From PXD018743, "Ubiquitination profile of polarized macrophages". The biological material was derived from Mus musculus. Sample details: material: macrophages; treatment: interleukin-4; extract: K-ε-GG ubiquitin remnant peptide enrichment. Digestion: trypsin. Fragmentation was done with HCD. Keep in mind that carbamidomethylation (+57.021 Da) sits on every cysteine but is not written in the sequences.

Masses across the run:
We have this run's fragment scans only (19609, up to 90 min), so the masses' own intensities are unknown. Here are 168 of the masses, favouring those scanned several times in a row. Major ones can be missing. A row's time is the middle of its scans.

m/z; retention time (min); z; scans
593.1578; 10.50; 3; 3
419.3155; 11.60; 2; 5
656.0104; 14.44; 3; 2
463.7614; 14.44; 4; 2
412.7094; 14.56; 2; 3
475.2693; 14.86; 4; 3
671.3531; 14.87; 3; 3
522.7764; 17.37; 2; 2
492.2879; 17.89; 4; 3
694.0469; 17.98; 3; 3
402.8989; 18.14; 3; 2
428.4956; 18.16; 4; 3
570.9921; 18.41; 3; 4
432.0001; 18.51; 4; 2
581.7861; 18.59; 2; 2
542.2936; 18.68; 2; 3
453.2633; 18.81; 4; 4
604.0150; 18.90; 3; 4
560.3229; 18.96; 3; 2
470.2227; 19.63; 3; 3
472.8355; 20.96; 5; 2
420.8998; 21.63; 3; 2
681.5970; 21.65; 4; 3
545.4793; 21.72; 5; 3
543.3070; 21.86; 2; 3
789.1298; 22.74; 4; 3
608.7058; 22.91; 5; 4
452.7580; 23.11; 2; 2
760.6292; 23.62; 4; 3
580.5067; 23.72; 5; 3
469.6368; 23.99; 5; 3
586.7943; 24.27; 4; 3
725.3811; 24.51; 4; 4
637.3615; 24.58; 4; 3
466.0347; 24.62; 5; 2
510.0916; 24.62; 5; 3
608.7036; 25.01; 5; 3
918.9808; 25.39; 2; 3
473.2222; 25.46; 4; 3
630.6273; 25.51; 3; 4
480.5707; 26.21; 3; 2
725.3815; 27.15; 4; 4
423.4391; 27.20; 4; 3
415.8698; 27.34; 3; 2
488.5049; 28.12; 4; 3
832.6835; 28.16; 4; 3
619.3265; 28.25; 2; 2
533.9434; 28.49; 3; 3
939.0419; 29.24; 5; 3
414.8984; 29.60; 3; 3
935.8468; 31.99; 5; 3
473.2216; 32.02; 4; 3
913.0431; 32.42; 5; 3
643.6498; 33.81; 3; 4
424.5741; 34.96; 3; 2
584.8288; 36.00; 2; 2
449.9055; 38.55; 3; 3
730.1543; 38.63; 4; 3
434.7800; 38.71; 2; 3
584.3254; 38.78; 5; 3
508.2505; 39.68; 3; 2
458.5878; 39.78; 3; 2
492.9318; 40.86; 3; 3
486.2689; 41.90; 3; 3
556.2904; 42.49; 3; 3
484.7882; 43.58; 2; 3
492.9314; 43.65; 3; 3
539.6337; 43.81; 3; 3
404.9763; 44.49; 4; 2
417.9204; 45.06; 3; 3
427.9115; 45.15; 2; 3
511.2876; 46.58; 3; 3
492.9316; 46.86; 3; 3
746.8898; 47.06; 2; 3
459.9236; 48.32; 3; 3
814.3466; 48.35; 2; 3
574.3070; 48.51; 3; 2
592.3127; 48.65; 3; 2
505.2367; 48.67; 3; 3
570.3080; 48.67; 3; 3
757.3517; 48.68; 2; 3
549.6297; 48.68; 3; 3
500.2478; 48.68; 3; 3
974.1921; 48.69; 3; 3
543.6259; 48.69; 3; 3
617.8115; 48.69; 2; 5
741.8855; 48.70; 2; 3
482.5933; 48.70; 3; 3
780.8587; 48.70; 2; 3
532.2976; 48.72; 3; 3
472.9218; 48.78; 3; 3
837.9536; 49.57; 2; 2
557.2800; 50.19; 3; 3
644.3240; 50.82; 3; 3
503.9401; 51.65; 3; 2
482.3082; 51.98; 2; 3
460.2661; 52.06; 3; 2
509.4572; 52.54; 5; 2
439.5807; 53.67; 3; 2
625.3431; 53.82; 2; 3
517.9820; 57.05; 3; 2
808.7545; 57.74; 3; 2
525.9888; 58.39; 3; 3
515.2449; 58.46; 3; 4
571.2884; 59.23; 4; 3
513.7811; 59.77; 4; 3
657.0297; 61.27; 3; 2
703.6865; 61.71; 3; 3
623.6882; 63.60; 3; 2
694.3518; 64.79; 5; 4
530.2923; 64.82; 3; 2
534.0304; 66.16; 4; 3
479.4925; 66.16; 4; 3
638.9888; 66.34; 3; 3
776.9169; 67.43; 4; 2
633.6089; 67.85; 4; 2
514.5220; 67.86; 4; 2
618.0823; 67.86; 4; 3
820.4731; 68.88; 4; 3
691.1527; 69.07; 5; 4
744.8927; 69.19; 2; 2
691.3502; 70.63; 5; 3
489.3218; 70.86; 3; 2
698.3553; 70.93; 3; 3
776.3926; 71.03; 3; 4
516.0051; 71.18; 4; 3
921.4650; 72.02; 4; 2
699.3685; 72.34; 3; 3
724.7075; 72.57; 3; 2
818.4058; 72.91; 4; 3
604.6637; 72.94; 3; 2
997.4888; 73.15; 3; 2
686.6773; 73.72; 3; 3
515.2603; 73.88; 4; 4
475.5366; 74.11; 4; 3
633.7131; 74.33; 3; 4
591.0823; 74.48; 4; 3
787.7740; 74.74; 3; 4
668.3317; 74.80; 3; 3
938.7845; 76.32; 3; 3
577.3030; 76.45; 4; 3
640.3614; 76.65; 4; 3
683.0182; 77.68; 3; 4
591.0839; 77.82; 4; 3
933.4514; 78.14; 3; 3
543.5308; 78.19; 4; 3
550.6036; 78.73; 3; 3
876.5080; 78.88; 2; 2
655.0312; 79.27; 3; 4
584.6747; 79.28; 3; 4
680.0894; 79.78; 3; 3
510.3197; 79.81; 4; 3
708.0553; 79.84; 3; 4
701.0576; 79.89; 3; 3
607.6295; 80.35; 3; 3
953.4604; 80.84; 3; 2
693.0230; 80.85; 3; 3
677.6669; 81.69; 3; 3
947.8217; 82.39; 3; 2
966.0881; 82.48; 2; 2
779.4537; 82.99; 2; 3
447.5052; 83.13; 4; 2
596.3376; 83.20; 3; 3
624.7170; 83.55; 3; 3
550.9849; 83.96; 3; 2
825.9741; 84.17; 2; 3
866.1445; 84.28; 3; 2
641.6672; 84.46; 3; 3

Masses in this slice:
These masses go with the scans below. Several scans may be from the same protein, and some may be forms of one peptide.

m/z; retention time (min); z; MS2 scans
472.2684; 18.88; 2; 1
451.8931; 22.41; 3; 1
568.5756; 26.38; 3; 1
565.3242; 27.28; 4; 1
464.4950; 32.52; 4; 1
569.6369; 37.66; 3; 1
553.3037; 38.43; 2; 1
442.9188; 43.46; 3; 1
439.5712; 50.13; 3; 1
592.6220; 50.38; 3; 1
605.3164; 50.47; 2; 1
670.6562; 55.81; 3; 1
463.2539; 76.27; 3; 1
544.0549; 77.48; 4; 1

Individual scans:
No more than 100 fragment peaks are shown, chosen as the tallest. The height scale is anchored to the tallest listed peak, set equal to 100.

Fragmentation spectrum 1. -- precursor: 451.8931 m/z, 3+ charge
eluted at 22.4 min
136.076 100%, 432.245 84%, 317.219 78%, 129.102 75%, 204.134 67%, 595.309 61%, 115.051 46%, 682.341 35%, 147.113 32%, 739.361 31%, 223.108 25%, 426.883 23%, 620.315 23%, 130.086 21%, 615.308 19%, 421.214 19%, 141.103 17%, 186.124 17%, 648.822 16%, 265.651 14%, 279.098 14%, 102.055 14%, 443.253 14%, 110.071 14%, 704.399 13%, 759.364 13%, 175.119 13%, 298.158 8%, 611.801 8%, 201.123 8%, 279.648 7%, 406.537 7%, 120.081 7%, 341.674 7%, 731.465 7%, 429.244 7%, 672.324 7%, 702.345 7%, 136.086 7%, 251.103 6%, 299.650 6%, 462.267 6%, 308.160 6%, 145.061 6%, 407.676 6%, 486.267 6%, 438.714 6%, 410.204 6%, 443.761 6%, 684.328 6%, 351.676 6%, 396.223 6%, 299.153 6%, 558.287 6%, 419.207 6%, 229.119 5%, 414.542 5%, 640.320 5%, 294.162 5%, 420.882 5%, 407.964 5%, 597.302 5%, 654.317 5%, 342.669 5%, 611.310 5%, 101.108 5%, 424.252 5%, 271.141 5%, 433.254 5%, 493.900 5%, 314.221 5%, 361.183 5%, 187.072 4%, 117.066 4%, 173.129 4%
Candidate sequences:
1. KK[+114.0429]DEGSYDLGK, 75%
2. K[+114.0429]KDEGSYDLGK, 25%
Positional isomers that this scan does not fully resolve.
Marked peaks (first sequence): a1 101.108 | imm E 102.055 | internal GS-CO 117.066 | y1-H2O 129.102 | y1-NH3 130.086 | imm Y 136.076 | internal GS 145.061 | y1 147.113 | b2^2+ 186.124 | internal EG 187.072 | internal DL-CO 201.123 | y2 204.134 | internal SY-CO 223.108 | internal DL 229.119 | internal SY 251.103 | internal YD 279.098 | y5^2+ 298.158 | b4-H2O^2+ 299.153 | b4^2+ 308.160 | y3 317.219 | y6^2+ 341.674 | y7-H2O^2+ 361.183 | y4 432.245 | b3 486.267 | y5 595.309 | b4-H2O 597.302 | b4 615.308 | b5-H2O 654.317 | y6 682.341 | y7 739.361 | b6 759.364

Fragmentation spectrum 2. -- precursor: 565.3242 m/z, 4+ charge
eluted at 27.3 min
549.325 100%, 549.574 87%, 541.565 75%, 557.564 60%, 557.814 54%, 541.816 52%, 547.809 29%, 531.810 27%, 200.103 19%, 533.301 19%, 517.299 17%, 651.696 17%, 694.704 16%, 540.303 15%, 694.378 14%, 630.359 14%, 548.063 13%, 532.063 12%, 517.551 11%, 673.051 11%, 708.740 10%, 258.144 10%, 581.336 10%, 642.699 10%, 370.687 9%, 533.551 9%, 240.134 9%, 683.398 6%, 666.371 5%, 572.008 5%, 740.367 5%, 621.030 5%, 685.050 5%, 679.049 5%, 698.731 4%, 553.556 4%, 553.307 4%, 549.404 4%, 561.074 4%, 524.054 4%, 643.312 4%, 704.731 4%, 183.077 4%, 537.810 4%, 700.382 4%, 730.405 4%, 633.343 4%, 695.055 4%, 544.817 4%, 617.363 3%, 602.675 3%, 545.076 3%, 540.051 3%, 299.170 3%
Candidate sequences: no confident match

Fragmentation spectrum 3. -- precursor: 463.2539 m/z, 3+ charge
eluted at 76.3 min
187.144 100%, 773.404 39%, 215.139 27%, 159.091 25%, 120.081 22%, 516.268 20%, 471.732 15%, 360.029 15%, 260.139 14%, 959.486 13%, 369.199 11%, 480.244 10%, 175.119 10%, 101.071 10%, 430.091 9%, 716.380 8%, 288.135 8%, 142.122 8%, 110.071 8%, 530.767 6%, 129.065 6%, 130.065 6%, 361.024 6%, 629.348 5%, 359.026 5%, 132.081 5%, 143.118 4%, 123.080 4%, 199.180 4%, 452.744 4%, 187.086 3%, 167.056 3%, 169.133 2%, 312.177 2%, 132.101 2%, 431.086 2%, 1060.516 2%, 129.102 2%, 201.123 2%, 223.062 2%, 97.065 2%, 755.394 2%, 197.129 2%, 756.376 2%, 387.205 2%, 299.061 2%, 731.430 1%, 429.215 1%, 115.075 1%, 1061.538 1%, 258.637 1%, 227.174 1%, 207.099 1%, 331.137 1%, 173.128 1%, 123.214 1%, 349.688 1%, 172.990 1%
Candidate sequences:
1. TLLTWGSLFGHR, 99%
Marked peaks: imm H 110.071 | imm F 120.081 | imm W 159.091 | internal SL-CO 173.128 | y1 175.119 | a2 187.144 | b2-H2O 197.129 | internal LL-CO 199.180 | internal SL 201.123 | b2 215.139 | internal LL 227.174 | y4^2+ 258.637 | internal TW-CO 260.139 | internal TW 288.135 | y2 312.177 | internal WGS 331.137 | y6-H2O^2+ 349.688 | y3 369.199 | y7^2+ 387.205 | y8-NH3^2+ 471.732 | y8^2+ 480.244 | y4 516.268 | y9^2+ 530.767 | y5 629.348 | y6 716.380 | y7-H2O 755.394 | y7-NH3 756.376 | y7 773.404 | y8 959.486

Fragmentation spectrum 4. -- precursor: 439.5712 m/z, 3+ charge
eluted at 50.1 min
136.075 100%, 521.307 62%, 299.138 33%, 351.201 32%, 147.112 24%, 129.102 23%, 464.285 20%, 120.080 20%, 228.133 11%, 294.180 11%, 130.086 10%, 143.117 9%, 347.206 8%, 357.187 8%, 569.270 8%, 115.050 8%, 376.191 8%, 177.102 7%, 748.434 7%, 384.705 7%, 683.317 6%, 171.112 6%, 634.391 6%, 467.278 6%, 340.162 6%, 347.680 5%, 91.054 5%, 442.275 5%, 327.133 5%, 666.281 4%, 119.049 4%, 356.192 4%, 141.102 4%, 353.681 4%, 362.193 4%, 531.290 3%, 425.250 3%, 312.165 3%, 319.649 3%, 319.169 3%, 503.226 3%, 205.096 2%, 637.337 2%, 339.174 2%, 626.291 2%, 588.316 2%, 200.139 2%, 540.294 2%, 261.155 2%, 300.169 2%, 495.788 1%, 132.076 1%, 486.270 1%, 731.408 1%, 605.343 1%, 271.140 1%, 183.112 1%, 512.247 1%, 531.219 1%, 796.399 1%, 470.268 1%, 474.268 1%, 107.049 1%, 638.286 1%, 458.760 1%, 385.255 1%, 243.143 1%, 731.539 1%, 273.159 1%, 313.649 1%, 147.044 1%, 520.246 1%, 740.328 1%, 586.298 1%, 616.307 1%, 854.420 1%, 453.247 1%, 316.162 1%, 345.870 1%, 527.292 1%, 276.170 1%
Candidate sequences:
1. YYK[+114.0429]NIGLGFK, 99%
Marked peaks: imm F 120.080 | y1-H2O 129.102 | y1-NH3 130.086 | imm Y 136.075 | internal IG-CO 143.117 | y1 147.112 | internal IG 171.112 | internal GF-CO 177.102 | internal NI-CO 200.139 | internal GF 205.096 | internal NI 228.133 | y5^2+ 261.155 | y2-H2O 276.170 | y2 294.180 | a2 299.138 | b2 327.133 | y3 351.201 | internal K[+114.0429]N 357.187 | y4 464.285 | internal K[+114.0429]NI 470.268 | y8^2+ 495.788 | y5 521.307 | internal K[+114.0429]NIG 527.292 | b3 569.270 | y6 634.391 | b4-NH3 666.281 | b4 683.317 | y7-NH3 731.408 | y7 748.434 | b5 796.399

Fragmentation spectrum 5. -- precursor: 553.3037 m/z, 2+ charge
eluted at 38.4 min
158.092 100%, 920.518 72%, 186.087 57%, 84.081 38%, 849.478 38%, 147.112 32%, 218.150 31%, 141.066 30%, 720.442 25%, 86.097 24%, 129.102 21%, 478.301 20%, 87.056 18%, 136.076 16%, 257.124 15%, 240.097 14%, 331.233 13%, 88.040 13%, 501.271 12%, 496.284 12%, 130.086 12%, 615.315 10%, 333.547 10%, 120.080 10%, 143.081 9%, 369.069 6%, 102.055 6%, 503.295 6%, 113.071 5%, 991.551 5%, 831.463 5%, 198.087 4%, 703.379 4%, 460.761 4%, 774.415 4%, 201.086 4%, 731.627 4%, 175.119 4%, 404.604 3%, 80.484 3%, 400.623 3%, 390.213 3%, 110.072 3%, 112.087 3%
Candidate sequences:
1. NAAEK[+114.0429]FLAK, 99%
Marked peaks: imm K-NH3 84.081 | imm L/I 86.097 | a1 87.056 | imm E 102.055 | imm F 120.080 | y1-H2O 129.102 | y1-NH3 130.086 | internal AA 143.081 | y1 147.112 | a2 158.092 | b2 186.087 | internal AE 201.086 | y2 218.150 | b3-NH3 240.097 | b3 257.124 | y3 331.233 | internal K[+114.0429]F 390.213 | y7^2+ 460.761 | y4 478.301 | y8^2+ 496.284 | internal K[+114.0429]FL 503.295 | y5 720.442 | y6-H2O 831.463 | y6 849.478 | y7 920.518 | y8 991.551

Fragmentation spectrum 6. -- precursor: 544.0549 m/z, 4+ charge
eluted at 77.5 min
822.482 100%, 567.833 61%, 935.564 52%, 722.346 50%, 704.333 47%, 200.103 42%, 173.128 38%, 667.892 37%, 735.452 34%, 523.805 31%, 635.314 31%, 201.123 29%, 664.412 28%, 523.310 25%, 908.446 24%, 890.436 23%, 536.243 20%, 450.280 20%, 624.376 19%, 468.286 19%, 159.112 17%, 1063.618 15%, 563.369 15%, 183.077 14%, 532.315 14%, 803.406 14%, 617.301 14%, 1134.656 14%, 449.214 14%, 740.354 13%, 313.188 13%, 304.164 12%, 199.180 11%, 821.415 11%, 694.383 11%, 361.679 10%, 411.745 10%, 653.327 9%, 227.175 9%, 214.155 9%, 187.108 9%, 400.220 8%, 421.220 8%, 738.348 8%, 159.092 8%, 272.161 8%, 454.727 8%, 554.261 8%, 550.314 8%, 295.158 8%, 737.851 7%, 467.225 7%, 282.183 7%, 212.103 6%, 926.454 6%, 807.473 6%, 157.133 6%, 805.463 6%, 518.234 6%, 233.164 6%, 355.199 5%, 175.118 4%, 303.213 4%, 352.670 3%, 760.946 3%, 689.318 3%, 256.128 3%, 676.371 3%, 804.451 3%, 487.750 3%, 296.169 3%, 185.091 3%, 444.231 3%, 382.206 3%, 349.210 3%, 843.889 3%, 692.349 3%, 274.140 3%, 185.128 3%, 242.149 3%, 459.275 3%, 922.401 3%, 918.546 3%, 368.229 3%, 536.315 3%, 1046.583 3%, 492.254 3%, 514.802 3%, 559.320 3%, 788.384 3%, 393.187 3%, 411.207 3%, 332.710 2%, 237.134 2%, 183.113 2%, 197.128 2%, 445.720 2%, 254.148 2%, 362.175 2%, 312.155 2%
Candidate sequences:
1. ETVHSVSVSLAQLSATIFRK, 99%
Marked peaks: internal LA-CO 157.133 | internal SV-CO 159.112 | internal TV-CO 173.128 | internal TV-H2O 183.113 | internal LA 185.128 | internal SV 187.108 | internal AQ 200.103 | internal TV 201.123 | internal QL-CO 214.155 | internal VH 237.134 | internal QL 242.149 | internal SLA-H2O 254.148 | internal SVS-H2O 256.128 | internal SLA 272.161 | internal SVS 274.140 | y4^2+ 282.183 | y2 303.213 | b3-H2O 312.155 | internal LAQ 313.188 | y5^2+ 332.710 | b7-H2O^2+ 361.679 | y6^2+ 368.229 | internal SLAQ 400.220 | b8-H2O^2+ 411.207 | y7^2+ 411.745 | b4-H2O 449.214 | y3 450.280 | b9-H2O^2+ 454.727 | y8-H2O^2+ 459.275 | b4 467.225 | y8^2+ 468.286 | y9-H2O^2+ 523.310 | y9-NH3^2+ 523.805 | y9^2+ 532.315 | b5-H2O 536.243 | b5 554.261 | y10-NH3^2+ 559.320 | y4 563.369 | y10^2+ 567.833 | y11^2+ 624.376 | b6-H2O 635.314 | b6 653.327 | y5 664.412 | y12^2+ 667.892 | b13^2+ 676.371 | b7-H2O 722.346 | y6 735.452 | b7 740.354 | y14^2+ 760.946 | y7-NH3 805.463 | b8-H2O 821.415 | y7 822.482 | b9-H2O 908.446 | y8-NH3 918.546 | b9 926.454 | y8 935.564 | y9 1063.618 | y10 1134.656

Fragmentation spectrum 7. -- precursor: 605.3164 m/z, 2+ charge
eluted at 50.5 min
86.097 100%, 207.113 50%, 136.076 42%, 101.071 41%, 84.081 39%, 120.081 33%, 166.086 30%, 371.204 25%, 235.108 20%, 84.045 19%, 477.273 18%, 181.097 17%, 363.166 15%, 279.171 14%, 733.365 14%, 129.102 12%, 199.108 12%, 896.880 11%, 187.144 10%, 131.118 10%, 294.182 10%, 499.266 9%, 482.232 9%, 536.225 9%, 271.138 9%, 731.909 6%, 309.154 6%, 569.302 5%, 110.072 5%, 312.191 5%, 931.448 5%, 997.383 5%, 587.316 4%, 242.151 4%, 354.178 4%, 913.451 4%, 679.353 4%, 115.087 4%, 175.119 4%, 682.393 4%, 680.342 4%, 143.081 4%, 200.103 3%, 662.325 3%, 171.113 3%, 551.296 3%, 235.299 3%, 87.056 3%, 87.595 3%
Candidate sequences:
1. AYQK[+114.0429]QPTIF, 99%
Marked peaks: imm Q-NH3 84.045 | imm L/I 86.097 | imm Q 101.071 | imm F 120.081 | imm Y 136.076 | y1 166.086 | internal PT-CO 171.113 | internal PT-H2O 181.097 | internal PT 199.108 | a2 207.113 | b2 235.108 | y2 279.171 | internal PTI-H2O 294.182 | internal PTI 312.191 | b3 363.166 | internal QK[+114.0429] 371.204 | y4 477.273 | internal QK[+114.0429]Q 499.266 | internal K[+114.0429]QPT 569.302 | y5-H2O 587.316 | internal YQK[+114.0429]Q 662.325 | b5 733.365 | b7-H2O 913.451

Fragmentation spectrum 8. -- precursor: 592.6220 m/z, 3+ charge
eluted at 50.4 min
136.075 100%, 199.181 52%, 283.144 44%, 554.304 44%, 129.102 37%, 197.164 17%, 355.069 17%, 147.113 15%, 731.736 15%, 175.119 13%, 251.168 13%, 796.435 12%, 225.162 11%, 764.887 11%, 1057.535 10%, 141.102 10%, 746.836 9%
Candidate sequences: not identified

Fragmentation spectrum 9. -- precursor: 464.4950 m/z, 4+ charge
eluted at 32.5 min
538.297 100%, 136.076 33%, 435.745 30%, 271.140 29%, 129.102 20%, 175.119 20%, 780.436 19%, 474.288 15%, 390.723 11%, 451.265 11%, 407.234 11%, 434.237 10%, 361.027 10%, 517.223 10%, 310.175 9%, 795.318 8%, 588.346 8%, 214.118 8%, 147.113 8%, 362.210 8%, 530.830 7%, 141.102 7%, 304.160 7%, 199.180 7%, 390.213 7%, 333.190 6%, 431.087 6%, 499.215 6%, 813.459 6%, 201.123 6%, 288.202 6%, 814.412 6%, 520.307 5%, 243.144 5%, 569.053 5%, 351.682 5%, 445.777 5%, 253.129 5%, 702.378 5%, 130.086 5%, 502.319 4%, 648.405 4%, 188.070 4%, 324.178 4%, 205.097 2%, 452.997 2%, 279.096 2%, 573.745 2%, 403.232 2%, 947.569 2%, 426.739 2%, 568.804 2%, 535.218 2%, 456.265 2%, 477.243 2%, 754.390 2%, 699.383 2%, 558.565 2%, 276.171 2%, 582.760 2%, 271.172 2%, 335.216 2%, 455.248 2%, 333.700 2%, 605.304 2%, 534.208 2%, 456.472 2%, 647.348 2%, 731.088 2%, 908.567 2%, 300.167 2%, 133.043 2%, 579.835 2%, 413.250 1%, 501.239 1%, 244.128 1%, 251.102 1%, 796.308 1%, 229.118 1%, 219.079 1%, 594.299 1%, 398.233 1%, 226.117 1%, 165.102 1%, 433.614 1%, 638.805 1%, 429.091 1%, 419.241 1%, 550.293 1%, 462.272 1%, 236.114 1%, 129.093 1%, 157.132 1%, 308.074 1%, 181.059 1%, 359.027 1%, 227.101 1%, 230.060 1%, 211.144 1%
Candidate sequences:
1. KDEGSYDLGK[+114.0429]KPIYK, 90%
2. KDEGSYDLGKK[+114.0429]PIYK, 10%
Positional isomers that this scan does not fully resolve.
Marked peaks (first sequence): y1-H2O 129.102 | y1-NH3 130.086 | imm Y 136.076 | y1 147.113 | b2-H2O 226.117 | b2-NH3 227.101 | b2 244.128 | y2 310.175 | internal LGK[+114.0429] 413.250 | y6^2+ 445.777 | y7^2+ 474.288 | b5-H2O 499.215 | b5 517.223 | y4 520.307 | y8^2+ 530.830 | y9-NH3^2+ 579.835 | y9^2+ 588.346 | y5 648.405 | b7 795.318 | y7 947.569

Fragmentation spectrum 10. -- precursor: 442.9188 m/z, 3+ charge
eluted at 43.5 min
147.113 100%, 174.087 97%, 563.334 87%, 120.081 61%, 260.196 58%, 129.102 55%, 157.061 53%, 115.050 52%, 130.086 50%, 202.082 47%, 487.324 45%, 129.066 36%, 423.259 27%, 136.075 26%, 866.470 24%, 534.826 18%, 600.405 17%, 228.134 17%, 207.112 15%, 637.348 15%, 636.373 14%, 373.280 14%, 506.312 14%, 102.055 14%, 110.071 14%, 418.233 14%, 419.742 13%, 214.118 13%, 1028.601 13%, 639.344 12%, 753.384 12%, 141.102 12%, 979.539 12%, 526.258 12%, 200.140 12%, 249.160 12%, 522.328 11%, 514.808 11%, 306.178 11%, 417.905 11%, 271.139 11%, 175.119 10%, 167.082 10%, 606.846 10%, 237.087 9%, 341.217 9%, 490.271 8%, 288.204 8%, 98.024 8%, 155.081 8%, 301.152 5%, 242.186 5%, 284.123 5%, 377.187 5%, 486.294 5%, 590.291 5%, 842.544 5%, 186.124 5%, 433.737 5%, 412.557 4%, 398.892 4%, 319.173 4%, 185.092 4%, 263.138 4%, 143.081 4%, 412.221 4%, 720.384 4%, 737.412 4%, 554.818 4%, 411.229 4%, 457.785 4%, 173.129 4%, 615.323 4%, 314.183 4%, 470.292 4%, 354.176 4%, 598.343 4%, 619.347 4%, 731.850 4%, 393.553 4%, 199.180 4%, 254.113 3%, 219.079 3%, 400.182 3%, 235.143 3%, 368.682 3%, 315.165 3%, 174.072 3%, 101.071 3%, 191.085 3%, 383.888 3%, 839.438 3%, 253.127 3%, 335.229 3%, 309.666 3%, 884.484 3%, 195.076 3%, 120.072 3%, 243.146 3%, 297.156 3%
Candidate sequences:
1. NSPGEK[+114.0429]INLLK, 99%
Marked peaks: imm E 102.055 | y1-H2O 129.102 | y1-NH3 130.086 | y1 147.113 | internal PG 155.081 | internal SP-H2O 167.082 | a2 174.087 | internal SP 185.092 | internal IN-CO 200.140 | b2 202.082 | internal IN 228.134 | y2-H2O 242.186 | y2 260.196 | a3 271.139 | internal PGE 284.123 | internal INL 341.217 | y3 373.280 | y4-NH3 470.292 | y7^2+ 486.294 | y4 487.324 | y8^2+ 514.808 | internal PGEK[+114.0429] 526.258 | y9-NH3^2+ 554.818 | y9^2+ 563.334 | y10-NH3^2+ 598.343 | y5 600.405 | y10^2+ 606.846 | internal PGEK[+114.0429]I 639.344 | internal PGEK[+114.0429]IN 753.384 | y6 842.544 | y8 1028.601

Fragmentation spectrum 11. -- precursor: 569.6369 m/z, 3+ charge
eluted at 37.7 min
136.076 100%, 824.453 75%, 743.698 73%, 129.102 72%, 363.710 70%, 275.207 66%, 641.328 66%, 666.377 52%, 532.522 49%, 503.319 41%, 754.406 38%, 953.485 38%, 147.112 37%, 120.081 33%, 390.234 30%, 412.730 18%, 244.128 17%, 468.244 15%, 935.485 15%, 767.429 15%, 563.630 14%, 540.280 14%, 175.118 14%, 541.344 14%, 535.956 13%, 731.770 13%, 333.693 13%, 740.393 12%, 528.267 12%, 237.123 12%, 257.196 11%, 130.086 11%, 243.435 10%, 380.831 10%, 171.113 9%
Candidate sequences:
1. TPK[+114.0429]EAIEGTYIDKK, 99%
Marked peaks: y1-H2O 129.102 | y1-NH3 130.086 | imm Y 136.076 | y1 147.112 | a2 171.113 | internal DK 244.128 | y2-H2O 257.196 | y2 275.207 | y5^2+ 333.693 | y3 390.234 | y7^2+ 412.730 | y8-H2O^2+ 468.244 | y4 503.319 | y13^3+ 535.956 | internal PK[+114.0429]EA 540.280 | prec-H2O^3+ 563.630 | b5 641.328 | y5 666.377 | b6 754.406 | y6 767.429 | y7 824.453 | y8-H2O 935.485 | y8 953.485

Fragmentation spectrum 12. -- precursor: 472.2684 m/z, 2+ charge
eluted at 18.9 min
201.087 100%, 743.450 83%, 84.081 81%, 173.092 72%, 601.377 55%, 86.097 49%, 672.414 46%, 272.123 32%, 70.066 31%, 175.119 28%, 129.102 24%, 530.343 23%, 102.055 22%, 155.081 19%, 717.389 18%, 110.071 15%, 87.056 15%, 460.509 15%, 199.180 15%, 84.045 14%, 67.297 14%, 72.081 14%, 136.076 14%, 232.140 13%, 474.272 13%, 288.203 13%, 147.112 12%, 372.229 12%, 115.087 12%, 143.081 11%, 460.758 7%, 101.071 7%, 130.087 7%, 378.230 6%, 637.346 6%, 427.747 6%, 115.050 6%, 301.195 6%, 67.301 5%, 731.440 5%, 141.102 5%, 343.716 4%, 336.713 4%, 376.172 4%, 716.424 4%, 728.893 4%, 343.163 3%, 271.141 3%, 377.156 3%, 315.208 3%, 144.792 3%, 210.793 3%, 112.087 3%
Candidate sequences:
1. AEAAAK[+114.0429]IR, 99%
Marked peaks: imm E-H2O 84.045 | imm L/I 86.097 | imm E 102.055 | imm R-NH3 112.087 | internal AA-CO 115.087 | internal AA 143.081 | a2 173.092 | y1 175.119 | b2 201.087 | b3 272.123 | y2 288.203 | y4^2+ 301.195 | y5^2+ 336.713 | b4 343.163 | y6^2+ 372.229 | y7-H2O^2+ 427.747 | y3 530.343 | y4 601.377 | y5 672.414 | y6 743.450

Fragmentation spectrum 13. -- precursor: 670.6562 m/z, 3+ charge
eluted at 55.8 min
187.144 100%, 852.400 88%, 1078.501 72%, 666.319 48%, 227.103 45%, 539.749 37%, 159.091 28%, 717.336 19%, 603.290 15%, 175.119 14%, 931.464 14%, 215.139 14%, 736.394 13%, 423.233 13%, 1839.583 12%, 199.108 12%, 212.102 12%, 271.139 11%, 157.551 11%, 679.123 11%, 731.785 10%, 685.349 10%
Candidate sequences:
1. TIK[+114.0429]CSLNPEWNETFR as its M+1 isotope, 90%
Marked peaks: imm W 159.091 | y1 175.119 | a2 187.144 | internal PE-CO 199.108 | internal NP 212.102 | b2 215.139 | internal PE 227.103 | y3 423.233 | y8^2+ 539.749 | internal IK[+114.0429]CS 603.290 | y5 666.319 | y6 852.400 | b7 931.464 | y8 1078.501

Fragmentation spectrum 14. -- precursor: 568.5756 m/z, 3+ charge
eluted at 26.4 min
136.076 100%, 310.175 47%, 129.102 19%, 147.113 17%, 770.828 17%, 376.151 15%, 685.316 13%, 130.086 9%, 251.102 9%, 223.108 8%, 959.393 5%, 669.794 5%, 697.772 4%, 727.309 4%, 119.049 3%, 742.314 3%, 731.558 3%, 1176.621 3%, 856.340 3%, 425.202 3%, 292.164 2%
Candidate sequences:
1. YSDK[+114.0429]HNCPYDYK, 99%
Marked peaks: y1-H2O 129.102 | y1-NH3 130.086 | imm Y 136.076 | y1 147.113 | a2 223.108 | b2 251.102 | y2-H2O 292.164 | y2 310.175 | internal PYD 376.151 | y3 425.202 | y9^2+ 669.794 | y5 685.316 | b10^2+ 697.772 | y10^2+ 727.309 | y11^2+ 770.828 | y7 959.393

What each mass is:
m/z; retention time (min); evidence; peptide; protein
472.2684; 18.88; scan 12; AEAAAK[+114.0429]IR; Zfand5
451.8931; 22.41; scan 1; KK[+114.0429]DEGSYDLGK (site uncertain); Sdc4
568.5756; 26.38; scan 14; YSDK[+114.0429]HNCPYDYK; Zfand5
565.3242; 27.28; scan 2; unknown; -
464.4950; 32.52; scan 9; KDEGSYDLGK[+114.0429]KPIYK (site uncertain); Sdc4
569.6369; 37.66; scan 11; TPK[+114.0429]EAIEGTYIDKK; Rps11
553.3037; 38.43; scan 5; NAAEK[+114.0429]FLAK; Prkra
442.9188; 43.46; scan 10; NSPGEK[+114.0429]INLLK; Prkra
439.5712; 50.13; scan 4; YYK[+114.0429]NIGLGFK; Rps11
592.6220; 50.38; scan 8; unknown; -
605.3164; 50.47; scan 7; AYQK[+114.0429]QPTIF; Rps11
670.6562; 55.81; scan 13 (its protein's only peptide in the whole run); TIK[+114.0429]CSLNPEWNETFR as its M+1 isotope; Prkcb (rests on one peptide)
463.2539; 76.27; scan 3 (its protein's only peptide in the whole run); TLLTWGSLFGHR; Slc35e2a (rests on one peptide)
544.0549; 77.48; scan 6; ETVHSVSVSLAQLSATIFRK; Ipo4

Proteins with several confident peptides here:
- Scans 1 and 9: 2 peptides of Syndecan-4 (Sdc4, O35988). These scans cover residues 174-189 of its 198 residues.
- Scans 4, 7 and 11: 3 peptides of Small ribosomal subunit protein uS17 (Rps11, P62281). These scans cover residues 9-17 and 36-59 of its 158 residues.
- Scans 5 and 10: 2 peptides of Interferon-inducible double-stranded RNA-dependent protein kinase activator A (Prkra, Q9WTX2). These scans cover residues 183-191 and 220-230 of its 313 residues.
- Scans 12 and 14: 2 peptides of AN1-type zinc finger protein 5 (Zfand5, O88878). These scans cover residues 180-199 of its 213 residues.